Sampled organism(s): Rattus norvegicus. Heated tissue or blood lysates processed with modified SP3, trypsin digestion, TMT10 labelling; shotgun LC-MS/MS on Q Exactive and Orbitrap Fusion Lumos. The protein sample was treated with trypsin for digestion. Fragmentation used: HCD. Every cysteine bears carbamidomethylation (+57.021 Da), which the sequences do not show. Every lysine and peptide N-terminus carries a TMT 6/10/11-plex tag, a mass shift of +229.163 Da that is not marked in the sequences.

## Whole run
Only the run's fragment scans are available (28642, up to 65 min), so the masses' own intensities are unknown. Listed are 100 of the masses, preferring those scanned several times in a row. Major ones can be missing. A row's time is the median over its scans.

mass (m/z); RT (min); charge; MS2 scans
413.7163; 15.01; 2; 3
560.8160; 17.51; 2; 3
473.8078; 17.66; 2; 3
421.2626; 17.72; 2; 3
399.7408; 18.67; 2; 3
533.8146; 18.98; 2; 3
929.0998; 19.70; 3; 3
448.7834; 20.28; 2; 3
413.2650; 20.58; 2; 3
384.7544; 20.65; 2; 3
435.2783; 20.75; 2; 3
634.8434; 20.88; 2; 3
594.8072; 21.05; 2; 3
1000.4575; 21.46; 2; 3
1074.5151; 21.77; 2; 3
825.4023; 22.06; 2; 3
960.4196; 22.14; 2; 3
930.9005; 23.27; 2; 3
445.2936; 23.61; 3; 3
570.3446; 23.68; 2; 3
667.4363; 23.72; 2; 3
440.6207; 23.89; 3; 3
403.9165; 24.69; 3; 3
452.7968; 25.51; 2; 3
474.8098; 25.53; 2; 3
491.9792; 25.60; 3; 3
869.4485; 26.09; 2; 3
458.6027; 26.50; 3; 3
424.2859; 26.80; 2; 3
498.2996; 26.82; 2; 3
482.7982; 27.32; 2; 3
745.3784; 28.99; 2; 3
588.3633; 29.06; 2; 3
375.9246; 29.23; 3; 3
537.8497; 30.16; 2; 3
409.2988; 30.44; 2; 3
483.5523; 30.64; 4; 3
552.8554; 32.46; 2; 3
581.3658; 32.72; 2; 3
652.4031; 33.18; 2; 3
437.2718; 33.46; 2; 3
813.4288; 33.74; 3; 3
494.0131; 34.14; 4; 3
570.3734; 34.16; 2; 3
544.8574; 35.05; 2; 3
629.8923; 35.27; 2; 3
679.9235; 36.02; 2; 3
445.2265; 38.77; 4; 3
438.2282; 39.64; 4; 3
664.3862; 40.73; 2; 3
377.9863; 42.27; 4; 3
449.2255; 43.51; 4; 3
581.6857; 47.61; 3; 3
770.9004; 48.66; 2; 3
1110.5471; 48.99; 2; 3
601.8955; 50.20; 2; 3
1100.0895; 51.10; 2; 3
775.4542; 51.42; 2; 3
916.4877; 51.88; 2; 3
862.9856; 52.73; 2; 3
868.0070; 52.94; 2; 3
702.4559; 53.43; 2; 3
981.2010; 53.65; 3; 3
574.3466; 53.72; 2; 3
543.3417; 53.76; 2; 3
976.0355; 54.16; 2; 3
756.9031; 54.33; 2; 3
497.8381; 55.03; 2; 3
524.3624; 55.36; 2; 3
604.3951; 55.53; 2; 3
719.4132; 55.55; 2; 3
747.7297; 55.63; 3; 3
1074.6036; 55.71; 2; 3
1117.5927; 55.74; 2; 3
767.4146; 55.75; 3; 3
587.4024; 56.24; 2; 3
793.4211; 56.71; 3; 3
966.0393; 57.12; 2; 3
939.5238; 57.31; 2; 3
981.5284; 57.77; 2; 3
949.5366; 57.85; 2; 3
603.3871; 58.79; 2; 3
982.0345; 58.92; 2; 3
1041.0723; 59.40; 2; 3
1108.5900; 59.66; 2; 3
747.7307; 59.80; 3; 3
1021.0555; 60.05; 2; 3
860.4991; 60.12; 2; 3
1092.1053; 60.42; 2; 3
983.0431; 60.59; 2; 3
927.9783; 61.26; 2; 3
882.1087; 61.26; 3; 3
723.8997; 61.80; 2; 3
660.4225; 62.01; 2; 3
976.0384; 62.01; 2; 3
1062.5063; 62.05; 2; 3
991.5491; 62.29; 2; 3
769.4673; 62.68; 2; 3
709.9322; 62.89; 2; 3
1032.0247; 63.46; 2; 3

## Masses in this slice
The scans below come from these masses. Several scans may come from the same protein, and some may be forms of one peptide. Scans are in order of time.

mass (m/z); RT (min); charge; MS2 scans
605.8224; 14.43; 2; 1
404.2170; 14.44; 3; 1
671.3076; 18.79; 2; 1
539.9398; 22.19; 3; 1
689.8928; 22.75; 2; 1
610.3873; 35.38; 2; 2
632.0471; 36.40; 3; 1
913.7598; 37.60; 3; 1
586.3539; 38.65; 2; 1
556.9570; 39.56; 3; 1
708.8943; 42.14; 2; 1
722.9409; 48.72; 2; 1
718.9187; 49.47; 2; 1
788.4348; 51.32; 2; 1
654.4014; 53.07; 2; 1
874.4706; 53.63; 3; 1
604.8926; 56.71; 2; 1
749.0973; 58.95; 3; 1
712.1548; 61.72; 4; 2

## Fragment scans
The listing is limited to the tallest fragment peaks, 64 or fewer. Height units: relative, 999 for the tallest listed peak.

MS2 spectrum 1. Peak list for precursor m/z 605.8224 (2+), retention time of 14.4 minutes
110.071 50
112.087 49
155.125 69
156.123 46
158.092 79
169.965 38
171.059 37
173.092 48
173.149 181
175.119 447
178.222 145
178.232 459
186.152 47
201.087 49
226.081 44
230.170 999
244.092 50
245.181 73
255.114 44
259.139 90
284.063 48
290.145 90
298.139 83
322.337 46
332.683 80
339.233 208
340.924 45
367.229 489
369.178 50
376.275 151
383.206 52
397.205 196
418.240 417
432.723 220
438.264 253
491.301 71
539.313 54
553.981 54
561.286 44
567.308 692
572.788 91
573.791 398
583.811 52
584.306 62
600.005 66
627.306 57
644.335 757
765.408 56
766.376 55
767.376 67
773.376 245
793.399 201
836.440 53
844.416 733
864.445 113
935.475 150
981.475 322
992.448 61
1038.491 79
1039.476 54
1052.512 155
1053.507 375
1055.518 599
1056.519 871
Fragment ions: 175.119 -> y1, 418.240 -> y4, 644.335 -> y6, 773.376 -> y7, 844.416 -> y8, 367.229 -> b1, 438.264 -> b2, 567.308 -> b3, 332.683 -> b4^2+, 793.399 -> b5, 397.205 -> b5^2+, 864.445 -> b6, 432.723 -> b6^2+, 935.475 -> b7, 158.092 -> y1-17, 259.139 -> y2-17, 627.306 -> y6-17, 339.233 -> a1, 539.313 -> a3, 765.408 -> a5, 836.440 -> a6, 173.092 -> internal AT, 201.087 -> internal AE, 298.139 -> internal AEP, 369.178 -> internal PEAA, 110.071 -> imm. H, 112.087 -> imm. R-17, 230.170 -> whole tag
Ranked matches:
1) HAEPEAATR (0.99)
From: RCG20382 (rCG_20382, A6JGE0)

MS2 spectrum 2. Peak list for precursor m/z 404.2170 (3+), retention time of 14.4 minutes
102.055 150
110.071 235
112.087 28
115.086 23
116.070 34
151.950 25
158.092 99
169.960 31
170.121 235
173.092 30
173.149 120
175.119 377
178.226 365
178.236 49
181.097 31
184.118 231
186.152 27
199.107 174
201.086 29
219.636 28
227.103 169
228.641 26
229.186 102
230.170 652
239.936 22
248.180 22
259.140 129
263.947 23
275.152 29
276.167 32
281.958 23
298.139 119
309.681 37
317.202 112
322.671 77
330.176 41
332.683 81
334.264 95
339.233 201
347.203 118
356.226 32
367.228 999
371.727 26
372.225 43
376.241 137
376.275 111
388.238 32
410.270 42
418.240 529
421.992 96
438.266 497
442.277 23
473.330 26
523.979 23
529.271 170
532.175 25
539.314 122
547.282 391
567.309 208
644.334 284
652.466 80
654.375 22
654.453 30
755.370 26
Same neutral mass as scan 1, in a different charge state and at about the same time. Recurring here: scan 1's b1, b2, b3, b4^2+, y1, y4 and y6.
Fragment ions: 175.119 -> y1, 276.167 -> y2, 347.203 -> y3, 418.240 -> y4, 547.282 -> y5, 644.334 -> y6, 322.671 -> y6^2+, 367.228 -> b1, 184.118 -> b1^2+, 438.266 -> b2, 219.636 -> b2^2+, 567.309 -> b3, 332.683 -> b4^2+, 158.092 -> y1-17, 259.140 -> y2-17, 330.176 -> y3-17, 529.271 -> y5-18, 755.370 -> y7-18, 275.152 -> b3-18^2+, 339.233 -> a1, 410.270 -> a2, 539.314 -> a3, 173.092 -> internal AT, 199.107 -> internal EP-28, 201.086 -> internal AE, 227.103 -> internal EP, 298.139 -> internal AEP, 102.055 -> imm. E, 110.071 -> imm. H, 112.087 -> imm. R-17, 230.170 -> whole tag
Ranked matches:
1) HAEPEAATR (0.99)
From: RCG20382 (rCG_20382, A6JGE0)

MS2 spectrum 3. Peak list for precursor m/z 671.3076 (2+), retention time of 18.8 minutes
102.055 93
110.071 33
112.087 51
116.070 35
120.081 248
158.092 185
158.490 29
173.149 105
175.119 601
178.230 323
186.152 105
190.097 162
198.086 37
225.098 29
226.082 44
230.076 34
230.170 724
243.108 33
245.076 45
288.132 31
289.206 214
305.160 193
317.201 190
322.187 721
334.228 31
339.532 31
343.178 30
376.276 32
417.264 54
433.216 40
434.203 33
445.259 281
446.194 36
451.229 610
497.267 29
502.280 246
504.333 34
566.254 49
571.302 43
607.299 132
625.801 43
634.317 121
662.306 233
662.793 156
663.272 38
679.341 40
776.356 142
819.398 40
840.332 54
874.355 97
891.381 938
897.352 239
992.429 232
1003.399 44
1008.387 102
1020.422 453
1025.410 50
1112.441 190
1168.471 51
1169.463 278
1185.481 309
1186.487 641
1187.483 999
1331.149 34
Fragment ions: 175.119 -> y1, 322.187 -> y2, 451.229 -> y3, 566.254 -> y4, 840.332 -> y6, 897.352 -> y7, 1025.410 -> y8, 317.201 -> b1, 445.259 -> b2, 502.280 -> b3, 662.306 -> b4, 776.356 -> b5, 891.381 -> b6, 1020.422 -> b7, 158.092 -> y1-17, 305.160 -> y2-17, 433.216 -> y3-18, 434.203 -> y3-17, 663.272 -> y5-17, 1008.387 -> y8-17, 874.355 -> b6-17, 1003.399 -> b7-17, 289.206 -> a1, 417.264 -> a2, 634.317 -> a4, 992.429 -> a7, 662.793 -> p-17^2+, 230.076 -> internal ND, 245.076 -> internal DE, 102.055 -> imm. E, 112.087 -> imm. R-17, 120.081 -> imm. F, 230.170 -> whole tag
Ranked matches:
1) SQGCNDEFR (0.99)
From: N-alpha-acetyltransferase 25, NatB auxiliary subunit (Naa25, Q6QI44)

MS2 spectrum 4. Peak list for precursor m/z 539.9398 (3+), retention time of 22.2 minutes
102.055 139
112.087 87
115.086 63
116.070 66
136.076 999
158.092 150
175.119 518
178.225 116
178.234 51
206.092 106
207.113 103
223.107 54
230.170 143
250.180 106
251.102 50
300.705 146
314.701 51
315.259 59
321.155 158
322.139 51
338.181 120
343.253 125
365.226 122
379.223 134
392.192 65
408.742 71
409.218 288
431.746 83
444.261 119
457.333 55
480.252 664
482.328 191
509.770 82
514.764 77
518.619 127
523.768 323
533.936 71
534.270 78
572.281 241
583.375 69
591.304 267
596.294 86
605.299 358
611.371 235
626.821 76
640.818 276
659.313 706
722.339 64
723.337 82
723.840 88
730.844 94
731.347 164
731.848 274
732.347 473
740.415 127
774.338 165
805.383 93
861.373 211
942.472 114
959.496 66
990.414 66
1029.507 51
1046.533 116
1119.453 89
Fragment ions: 175.119 -> y1, 338.181 -> y2, 409.218 -> y3, 572.281 -> y4, 659.313 -> y5, 774.338 -> y6, 861.373 -> y7, 990.414 -> y8, 1119.453 -> y9, 343.253 -> b1, 250.180 -> b2^2+, 314.701 -> b3^2+, 379.223 -> b4^2+, 959.496 -> b6, 480.252 -> b6^2+, 1046.533 -> b7, 523.768 -> b7^2+, 605.299 -> b8^2+, 640.818 -> b9^2+, 158.092 -> y1-17, 321.155 -> y2-17, 392.192 -> y3-17, 482.328 -> b2-17, 611.371 -> b3-17, 740.415 -> b4-17, 942.472 -> b6-17, 1029.507 -> b7-17, 514.764 -> b7-18^2+, 596.294 -> b8-18^2+, 315.259 -> a1, 533.936 -> p-18^3+, 223.107 -> internal SY-28, 251.102 -> internal SY, 322.139 -> internal SYA, 102.055 -> imm. E, 112.087 -> imm. R-17, 136.076 -> imm. Y, 230.170 -> whole tag, 534.270 -> p-18^3+ M+1
Ranked matches:
1) IREESDSYAYR (0.99)
From: CD55 molecule (Cromer blood group) (Cd55, A0A8I5XWT0)

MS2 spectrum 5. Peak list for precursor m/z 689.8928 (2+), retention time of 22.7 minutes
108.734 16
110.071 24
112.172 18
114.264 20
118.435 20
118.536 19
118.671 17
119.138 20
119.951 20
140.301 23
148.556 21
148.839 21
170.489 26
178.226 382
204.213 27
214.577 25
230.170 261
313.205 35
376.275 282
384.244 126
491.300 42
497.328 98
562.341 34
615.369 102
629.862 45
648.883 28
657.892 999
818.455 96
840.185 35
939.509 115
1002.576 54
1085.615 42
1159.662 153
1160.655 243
Fragment ions: 376.275 -> y1, 491.300 -> y2, 562.341 -> y3, 818.455 -> y5, 1002.576 -> y7, 384.244 -> b2-64, 497.328 -> b3-64, 939.509 -> b7-64, 657.892 -> p-64^2+, 230.170 -> whole tag
Ranked matches:
1) M(+15.99)AIQQADK (0.90)
From: N-alpha-acetyltransferase 25, NatB auxiliary subunit (Naa25, Q6QI44)

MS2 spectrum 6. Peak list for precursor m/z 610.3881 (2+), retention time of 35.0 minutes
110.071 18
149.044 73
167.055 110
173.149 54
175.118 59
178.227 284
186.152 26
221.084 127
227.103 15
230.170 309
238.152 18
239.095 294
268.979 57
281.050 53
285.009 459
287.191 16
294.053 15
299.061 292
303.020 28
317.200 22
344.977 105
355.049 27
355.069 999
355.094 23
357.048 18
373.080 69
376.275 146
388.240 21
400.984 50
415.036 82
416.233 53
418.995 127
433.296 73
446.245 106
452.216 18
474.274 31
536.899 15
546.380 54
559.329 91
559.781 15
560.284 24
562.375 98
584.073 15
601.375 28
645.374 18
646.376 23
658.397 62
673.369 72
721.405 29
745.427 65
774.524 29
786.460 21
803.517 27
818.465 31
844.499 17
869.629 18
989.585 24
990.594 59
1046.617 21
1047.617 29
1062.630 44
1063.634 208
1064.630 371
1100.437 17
Fragment ions: 376.275 -> y1, 562.375 -> y3, 774.524 -> y5, 317.200 -> b1, 446.245 -> b2, 559.329 -> b3, 658.397 -> b4, 745.427 -> b5, 844.499 -> b6, 601.375 -> p-18^2+, 230.170 -> whole tag
Ranked matches:
1) SEIVSVK (0.90)
From: TBC1 domain family member 24 (Tbc1d24, A0A0G2K5B0)
Another precursor seems to contribute: GESGILGK [z=2] - 416.233 -> b2, 433.296 -> y2, 546.380 -> y3, 560.284 -> b4, 673.369 -> b5, 786.460 -> b6, 803.517 -> y6

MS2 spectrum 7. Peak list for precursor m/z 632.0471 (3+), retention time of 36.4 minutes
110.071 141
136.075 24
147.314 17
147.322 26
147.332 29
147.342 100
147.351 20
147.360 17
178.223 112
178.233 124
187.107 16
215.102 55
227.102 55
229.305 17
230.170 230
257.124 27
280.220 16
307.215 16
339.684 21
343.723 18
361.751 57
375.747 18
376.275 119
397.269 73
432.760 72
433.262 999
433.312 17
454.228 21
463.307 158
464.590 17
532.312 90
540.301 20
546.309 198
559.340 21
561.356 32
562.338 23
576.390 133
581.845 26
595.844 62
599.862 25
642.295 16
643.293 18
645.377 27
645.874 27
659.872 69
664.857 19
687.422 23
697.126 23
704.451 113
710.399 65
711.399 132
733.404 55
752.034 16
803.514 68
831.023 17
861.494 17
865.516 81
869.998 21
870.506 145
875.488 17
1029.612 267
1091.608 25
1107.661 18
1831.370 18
Fragment ions: 376.275 -> y1, 463.307 -> y2, 576.390 -> y3, 704.451 -> y4, 803.514 -> y5, 1029.612 -> y7, 375.747 -> b2^2+, 865.516 -> b3, 433.262 -> b3^2+, 1091.608 -> b5, 546.309 -> b5^2+, 595.844 -> b6^2+, 659.872 -> b7^2+, 687.422 -> y4-17, 343.723 -> y4-18^2+, 227.102 -> internal PE, 454.228 -> internal PEVQ, 136.075 -> imm. Y, 230.170 -> whole tag
Ranked matches:
1) KYDPEVQLSK (0.99)
From: Dynein, axonemal, heavy chain 8 (Dnah8, F1MAM6)

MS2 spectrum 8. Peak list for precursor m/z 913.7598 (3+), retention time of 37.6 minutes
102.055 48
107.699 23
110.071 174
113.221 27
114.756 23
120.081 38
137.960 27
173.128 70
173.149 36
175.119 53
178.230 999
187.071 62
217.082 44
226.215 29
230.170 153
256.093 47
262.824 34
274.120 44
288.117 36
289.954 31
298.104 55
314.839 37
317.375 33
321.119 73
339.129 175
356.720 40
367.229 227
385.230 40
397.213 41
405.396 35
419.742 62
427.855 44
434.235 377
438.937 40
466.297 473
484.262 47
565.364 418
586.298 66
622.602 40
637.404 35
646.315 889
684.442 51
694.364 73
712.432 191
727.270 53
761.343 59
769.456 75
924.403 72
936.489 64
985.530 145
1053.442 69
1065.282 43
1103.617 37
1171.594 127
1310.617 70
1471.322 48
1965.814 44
Fragment ions: 175.119 -> y1, 434.235 -> y4, 646.315 -> y6, 761.343 -> y7, 924.403 -> y8, 1053.442 -> y9, 367.229 -> b1, 466.297 -> b2, 565.364 -> b3, 712.432 -> b4, 356.720 -> b4^2+, 769.456 -> b5, 385.230 -> b5^2+, 985.530 -> b7, 1171.594 -> b9, 586.298 -> b9^2+, 419.742 -> b6-18^2+, 484.262 -> b7-18^2+, 684.442 -> a4, 187.071 -> internal AD, 217.082 -> internal SE, 288.117 -> internal SEA, 102.055 -> imm. E, 110.071 -> imm. H, 120.081 -> imm. F, 230.170 -> whole tag
Ranked matches:
1) HVVFGSEADEGESLEYDPDSTAR (0.99)
From: Dynein, axonemal, heavy chain 8 (Dnah8, F1MAM6)

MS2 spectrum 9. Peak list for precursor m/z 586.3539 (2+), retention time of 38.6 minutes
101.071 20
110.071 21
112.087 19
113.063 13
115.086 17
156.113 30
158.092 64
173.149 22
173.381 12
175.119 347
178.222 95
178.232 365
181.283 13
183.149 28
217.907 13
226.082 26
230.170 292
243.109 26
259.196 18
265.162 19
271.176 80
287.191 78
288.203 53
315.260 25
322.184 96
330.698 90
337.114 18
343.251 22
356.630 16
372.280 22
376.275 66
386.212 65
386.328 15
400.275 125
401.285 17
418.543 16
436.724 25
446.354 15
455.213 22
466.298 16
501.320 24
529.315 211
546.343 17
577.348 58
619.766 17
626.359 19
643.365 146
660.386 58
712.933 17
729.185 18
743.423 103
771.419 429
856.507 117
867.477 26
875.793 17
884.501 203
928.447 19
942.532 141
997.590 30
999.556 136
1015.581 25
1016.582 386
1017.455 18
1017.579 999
Fragment ions: 175.119 -> y1, 288.203 -> y2, 401.285 -> y3, 287.191 -> b1, 400.275 -> b2, 529.315 -> b3, 643.365 -> b4, 771.419 -> b5, 884.501 -> b6, 997.590 -> b7, 158.092 -> y1-17, 271.176 -> y2-17, 626.359 -> y5-17, 867.477 -> b6-17, 259.196 -> a1, 372.280 -> a2, 501.320 -> a3, 743.423 -> a5, 856.507 -> a6, 577.348 -> p-18^2+, 101.071 -> imm. Q, 112.087 -> imm. R-17, 230.170 -> whole tag
Ranked matches:
1) GLENQLLR (0.99)
From: Dynein, axonemal, heavy chain 8 (Dnah8, F1MAM6)

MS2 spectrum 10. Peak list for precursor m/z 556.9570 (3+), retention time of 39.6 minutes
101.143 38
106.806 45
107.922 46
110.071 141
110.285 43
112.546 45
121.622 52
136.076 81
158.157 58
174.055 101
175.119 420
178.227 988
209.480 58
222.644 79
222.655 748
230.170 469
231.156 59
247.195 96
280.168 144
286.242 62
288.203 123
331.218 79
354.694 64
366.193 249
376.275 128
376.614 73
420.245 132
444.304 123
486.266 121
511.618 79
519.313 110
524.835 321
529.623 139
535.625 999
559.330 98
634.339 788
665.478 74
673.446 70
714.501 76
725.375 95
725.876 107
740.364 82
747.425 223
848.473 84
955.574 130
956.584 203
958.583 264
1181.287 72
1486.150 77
Fragment ions: 175.119 -> y1, 331.218 -> y2, 444.304 -> y3, 222.655 -> y3^2+, 559.330 -> y4, 280.168 -> y4^2+, 420.245 -> b1, 519.313 -> b2, 634.339 -> b3, 747.425 -> b4, 848.473 -> b5, 535.625 -> p-64^3+, 230.170 -> whole tag
Ranked matches:
1) W(+3.99)VDLTM(+15.99)DDIRR (0.90)
From: Phosphatidylinositol transfer protein alpha isoform (Pitpna, P16446)

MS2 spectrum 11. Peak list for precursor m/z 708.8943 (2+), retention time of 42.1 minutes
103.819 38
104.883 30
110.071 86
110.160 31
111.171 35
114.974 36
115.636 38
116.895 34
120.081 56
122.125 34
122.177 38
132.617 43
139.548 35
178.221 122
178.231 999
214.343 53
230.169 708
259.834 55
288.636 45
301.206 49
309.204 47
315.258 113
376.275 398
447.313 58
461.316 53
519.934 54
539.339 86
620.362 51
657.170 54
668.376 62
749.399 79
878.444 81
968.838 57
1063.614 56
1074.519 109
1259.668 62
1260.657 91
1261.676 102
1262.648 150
Fragment ions: 376.275 -> y1, 539.339 -> y2, 668.376 -> y3, 620.362 -> b3, 749.399 -> b4, 878.444 -> b5, 230.169 -> whole tag
Ranked matches:
1) YLNEEYK (0.95)
From: Dynein, axonemal, heavy chain 8 (Dnah8, F1MAM6)

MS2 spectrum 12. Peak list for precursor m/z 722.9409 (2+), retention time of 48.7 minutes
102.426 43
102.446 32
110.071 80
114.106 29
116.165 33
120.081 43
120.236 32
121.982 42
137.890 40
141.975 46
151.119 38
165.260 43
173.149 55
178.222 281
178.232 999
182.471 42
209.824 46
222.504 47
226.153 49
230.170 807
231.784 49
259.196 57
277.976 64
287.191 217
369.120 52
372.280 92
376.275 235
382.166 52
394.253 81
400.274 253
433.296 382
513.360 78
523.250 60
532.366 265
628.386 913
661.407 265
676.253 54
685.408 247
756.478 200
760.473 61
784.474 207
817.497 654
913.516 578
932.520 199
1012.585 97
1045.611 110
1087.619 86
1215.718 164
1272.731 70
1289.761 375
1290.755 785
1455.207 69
Fragment ions: 376.275 -> y1, 433.296 -> y2, 532.366 -> y3, 661.407 -> y4, 760.473 -> y5, 817.497 -> y6, 932.520 -> y7, 1045.611 -> y8, 287.191 -> b1, 400.274 -> b2, 513.360 -> b3, 628.386 -> b4, 685.408 -> b5, 784.474 -> b6, 913.516 -> b7, 1012.585 -> b8, 259.196 -> a1, 372.280 -> a2, 756.478 -> a6, 230.170 -> whole tag
Ranked matches:
1) GLLDGVEVGK (0.99)
From: Similar to NOL1R protein Williams-Beuren syndrome critical region protein 20, isoform CRA_b (RGD1310137, A6JDC2)

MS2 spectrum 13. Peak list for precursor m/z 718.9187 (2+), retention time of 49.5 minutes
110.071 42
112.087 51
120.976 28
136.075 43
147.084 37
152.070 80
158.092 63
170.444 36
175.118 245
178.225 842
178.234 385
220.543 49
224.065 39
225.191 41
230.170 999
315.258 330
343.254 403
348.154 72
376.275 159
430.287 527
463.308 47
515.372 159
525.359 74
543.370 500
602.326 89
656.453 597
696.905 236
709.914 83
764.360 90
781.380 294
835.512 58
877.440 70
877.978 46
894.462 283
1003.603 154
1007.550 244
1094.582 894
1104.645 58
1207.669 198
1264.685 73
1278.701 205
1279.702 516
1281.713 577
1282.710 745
Fragment ions: none
Ranked matches: no reliable match

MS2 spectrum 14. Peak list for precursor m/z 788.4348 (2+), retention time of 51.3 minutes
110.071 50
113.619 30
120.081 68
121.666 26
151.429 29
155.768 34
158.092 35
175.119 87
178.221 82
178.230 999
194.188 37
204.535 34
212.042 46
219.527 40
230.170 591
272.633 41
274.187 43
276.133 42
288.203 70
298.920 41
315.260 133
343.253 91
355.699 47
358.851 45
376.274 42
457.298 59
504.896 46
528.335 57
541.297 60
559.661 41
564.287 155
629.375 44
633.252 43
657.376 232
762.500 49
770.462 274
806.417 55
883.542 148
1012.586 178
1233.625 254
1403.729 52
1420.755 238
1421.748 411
Fragment ions: 175.119 -> y1, 564.287 -> y4, 806.417 -> y6, 1233.625 -> y10, 343.253 -> b1, 457.298 -> b2, 528.335 -> b3, 657.376 -> b4, 770.462 -> b5, 883.542 -> b6, 1012.586 -> b7, 158.092 -> y1-17, 315.260 -> a1, 120.081 -> imm. F, 230.170 -> whole tag
Ranked matches:
1) INAELLEFQNR (0.99)
From: Dynein, axonemal, heavy chain 8 (Dnah8, F1MAM6)

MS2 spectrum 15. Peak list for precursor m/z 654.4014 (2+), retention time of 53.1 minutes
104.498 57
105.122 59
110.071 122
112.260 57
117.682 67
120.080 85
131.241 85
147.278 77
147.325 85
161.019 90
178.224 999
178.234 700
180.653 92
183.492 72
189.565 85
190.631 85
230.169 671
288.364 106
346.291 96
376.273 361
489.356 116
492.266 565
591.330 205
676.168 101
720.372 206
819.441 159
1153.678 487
Fragment ions: 376.273 -> y1, 489.356 -> y2, 492.266 -> b2, 591.330 -> b3, 720.372 -> b4, 819.441 -> b5, 120.080 -> imm. F, 230.169 -> whole tag
Ranked matches:
1) FDVEVLK (0.85)
From: Inverted formin 2 (Inf2, A0ABK0LVR6)

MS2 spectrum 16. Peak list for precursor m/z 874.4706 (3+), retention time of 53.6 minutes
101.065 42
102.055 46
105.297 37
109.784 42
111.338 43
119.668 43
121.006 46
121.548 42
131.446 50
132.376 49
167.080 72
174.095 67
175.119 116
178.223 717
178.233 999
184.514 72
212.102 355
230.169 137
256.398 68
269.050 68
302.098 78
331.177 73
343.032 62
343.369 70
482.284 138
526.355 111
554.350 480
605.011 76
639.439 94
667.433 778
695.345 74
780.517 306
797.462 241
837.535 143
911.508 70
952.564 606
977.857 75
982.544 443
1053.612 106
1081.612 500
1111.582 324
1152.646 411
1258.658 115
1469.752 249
Fragment ions: 175.119 -> y1, 482.284 -> y4, 797.462 -> y7, 911.508 -> y8, 982.544 -> y9, 1111.582 -> y10, 1258.658 -> y11, 1469.752 -> y13, 554.350 -> b4, 667.433 -> b5, 780.517 -> b6, 837.535 -> b7, 952.564 -> b8, 1081.612 -> b9, 1152.646 -> b10, 526.355 -> a4, 639.439 -> a5, 1053.612 -> a9, 212.102 -> internal PN, 302.098 -> internal GDE, 102.055 -> imm. E, 230.169 -> whole tag
Ranked matches:
1) PGGLLLGDEAPNFEANTTIGHIR (0.99)
From: Peroxiredoxin-6 (Prdx6, O35244)

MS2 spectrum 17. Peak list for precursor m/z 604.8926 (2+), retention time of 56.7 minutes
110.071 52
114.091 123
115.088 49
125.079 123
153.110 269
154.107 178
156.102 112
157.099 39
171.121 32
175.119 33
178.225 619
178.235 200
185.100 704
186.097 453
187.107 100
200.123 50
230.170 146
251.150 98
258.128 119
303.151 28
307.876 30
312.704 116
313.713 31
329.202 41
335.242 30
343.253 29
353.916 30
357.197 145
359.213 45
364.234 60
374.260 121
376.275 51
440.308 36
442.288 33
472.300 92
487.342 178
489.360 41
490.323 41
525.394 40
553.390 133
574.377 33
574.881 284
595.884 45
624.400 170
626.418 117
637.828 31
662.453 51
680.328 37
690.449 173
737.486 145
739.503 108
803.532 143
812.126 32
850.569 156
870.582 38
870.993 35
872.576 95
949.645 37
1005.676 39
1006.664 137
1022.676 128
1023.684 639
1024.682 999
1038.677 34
Fragment ions: none
Ranked matches: no confident match

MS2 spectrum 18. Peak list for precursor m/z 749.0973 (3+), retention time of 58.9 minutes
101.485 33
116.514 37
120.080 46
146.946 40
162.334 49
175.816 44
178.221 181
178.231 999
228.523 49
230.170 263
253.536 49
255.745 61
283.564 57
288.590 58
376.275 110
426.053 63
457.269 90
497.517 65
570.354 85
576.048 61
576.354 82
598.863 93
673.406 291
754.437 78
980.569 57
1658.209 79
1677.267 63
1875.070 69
Fragment ions: 376.275 -> y1, 576.354 -> y3, 673.406 -> y4, 457.269 -> b6^2+, 570.354 -> b8^2+, 598.863 -> b9^2+, 230.170 -> whole tag
Ranked matches:
1) DRDLAILLGM(+15.99)LDPAEK as its M+1 isotope (0.85)
From: Peroxiredoxin-6 (Prdx6, O35244)

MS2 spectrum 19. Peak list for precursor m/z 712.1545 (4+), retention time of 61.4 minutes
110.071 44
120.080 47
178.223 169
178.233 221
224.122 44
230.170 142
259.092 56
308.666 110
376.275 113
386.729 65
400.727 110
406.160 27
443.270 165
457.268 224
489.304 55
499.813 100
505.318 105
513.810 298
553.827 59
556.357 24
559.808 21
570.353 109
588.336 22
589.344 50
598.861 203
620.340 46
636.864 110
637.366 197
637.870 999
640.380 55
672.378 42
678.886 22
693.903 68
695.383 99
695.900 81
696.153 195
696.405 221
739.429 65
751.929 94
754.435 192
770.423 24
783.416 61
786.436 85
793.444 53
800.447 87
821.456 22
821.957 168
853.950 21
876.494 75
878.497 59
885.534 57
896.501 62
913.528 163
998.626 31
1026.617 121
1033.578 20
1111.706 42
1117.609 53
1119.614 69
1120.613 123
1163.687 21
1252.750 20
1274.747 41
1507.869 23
Fragment ions: 376.275 -> y1, 505.318 -> y2, 620.340 -> y3, 489.304 -> y4^2+, 553.827 -> y5^2+, 589.344 -> y6^2+, 637.870 -> y7^2+, 695.383 -> y8^2+, 751.929 -> y9^2+, 853.950 -> y11^2+, 308.666 -> b3^2+, 800.447 -> b5, 400.727 -> b5^2+, 913.528 -> b6, 457.268 -> b6^2+, 1026.617 -> b7, 513.810 -> b7^2+, 570.353 -> b8^2+, 598.861 -> b9^2+, 672.378 -> b10^2+, 786.436 -> b12^2+, 821.957 -> y11-64^2+, 783.416 -> b5-17, 896.501 -> b6-17, 1507.869 -> b12-64, 885.534 -> a6, 696.153 -> p-64^4+, 770.423 -> internal PAEKD, 230.170 -> whole tag, 696.405 -> p-64^4+ M+1
Ranked matches:
1) DRDLAILLGM(+15.99)LDPAEKDEK (0.99)
From: Peroxiredoxin-6 (Prdx6, O35244)

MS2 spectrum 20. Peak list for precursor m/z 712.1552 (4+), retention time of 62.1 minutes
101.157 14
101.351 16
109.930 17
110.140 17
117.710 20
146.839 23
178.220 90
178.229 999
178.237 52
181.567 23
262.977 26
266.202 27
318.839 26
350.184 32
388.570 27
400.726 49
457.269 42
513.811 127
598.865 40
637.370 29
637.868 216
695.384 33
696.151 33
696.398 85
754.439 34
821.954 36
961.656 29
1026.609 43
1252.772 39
The same precursor as scan 19. The peaks in common include that scan's b5^2+, b6^2+, b7, b7^2+, b9^2+, y7^2+ and y8^2+.
Fragment ions: 637.868 -> y7^2+, 695.384 -> y8^2+, 400.726 -> b5^2+, 457.269 -> b6^2+, 1026.609 -> b7, 513.811 -> b7^2+, 598.865 -> b9^2+, 696.151 -> p-64^4+, 696.398 -> p-64^4+ M+1
Ranked matches:
1) DRDLAILLGM(+15.99)LDPAEKDEK (0.90)
From: Peroxiredoxin-6 (Prdx6, O35244)

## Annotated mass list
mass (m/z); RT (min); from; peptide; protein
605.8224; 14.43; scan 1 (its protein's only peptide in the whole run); HAEPEAATR; RCG20382 (A6JGE0) (rests on one peptide)
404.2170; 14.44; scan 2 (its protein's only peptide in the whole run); HAEPEAATR; RCG20382 (A6JGE0) (rests on one peptide)
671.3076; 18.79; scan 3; SQGCNDEFR; Naa25
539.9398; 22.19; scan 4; IREESDSYAYR; Cd55
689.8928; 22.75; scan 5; M(+15.99)AIQQADK; Naa25
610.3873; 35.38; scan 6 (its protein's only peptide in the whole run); SEIVSVK; Tbc1d24 (rests on one peptide)
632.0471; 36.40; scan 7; KYDPEVQLSK; Dnah8
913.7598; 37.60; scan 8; HVVFGSEADEGESLEYDPDSTAR; Dnah8
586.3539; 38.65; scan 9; GLENQLLR; Dnah8
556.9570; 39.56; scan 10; W(+3.99)VDLTM(+15.99)DDIRR; Pitpna
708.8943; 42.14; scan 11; YLNEEYK; Dnah8
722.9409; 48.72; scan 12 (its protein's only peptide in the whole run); GLLDGVEVGK; Similar to NOL1R protein Williams-Beuren syndrome critical region protein 20, isoform CRA_b (A6JDC2) (rests on one peptide)
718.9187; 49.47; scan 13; unlabelled; -
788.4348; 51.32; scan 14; INAELLEFQNR; Dnah8
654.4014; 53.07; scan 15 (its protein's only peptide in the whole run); FDVEVLK; Inf2 (rests on one peptide)
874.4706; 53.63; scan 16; PGGLLLGDEAPNFEANTTIGHIR; Prdx6
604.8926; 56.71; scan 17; unlabelled; -
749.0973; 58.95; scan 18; DRDLAILLGM(+15.99)LDPAEK as its M+1 isotope; Prdx6
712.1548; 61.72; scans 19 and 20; DRDLAILLGM(+15.99)LDPAEKDEK; Prdx6

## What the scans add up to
- Scans 3 and 5: 2 peptides of N-alpha-acetyltransferase 25, NatB auxiliary subunit (Naa25, Q6QI44). These scans cover residues 29-36 and 336-344 of its 970 residues.
- Scans 7, 8, 9, 11 and 14: 5 peptides of Dynein, axonemal, heavy chain 8 (Dnah8, F1MAM6). These scans cover residues 1037-1059, 1323-1329, 1545-1555, 2709-2718 and 3824-3831 of its 4727 residues.
- Scans 16, 18, 19 and 20: 3 peptides of Peroxiredoxin-6 (Prdx6, O35244). These scans cover residues 2-24 and 107-125 of its 224 residues.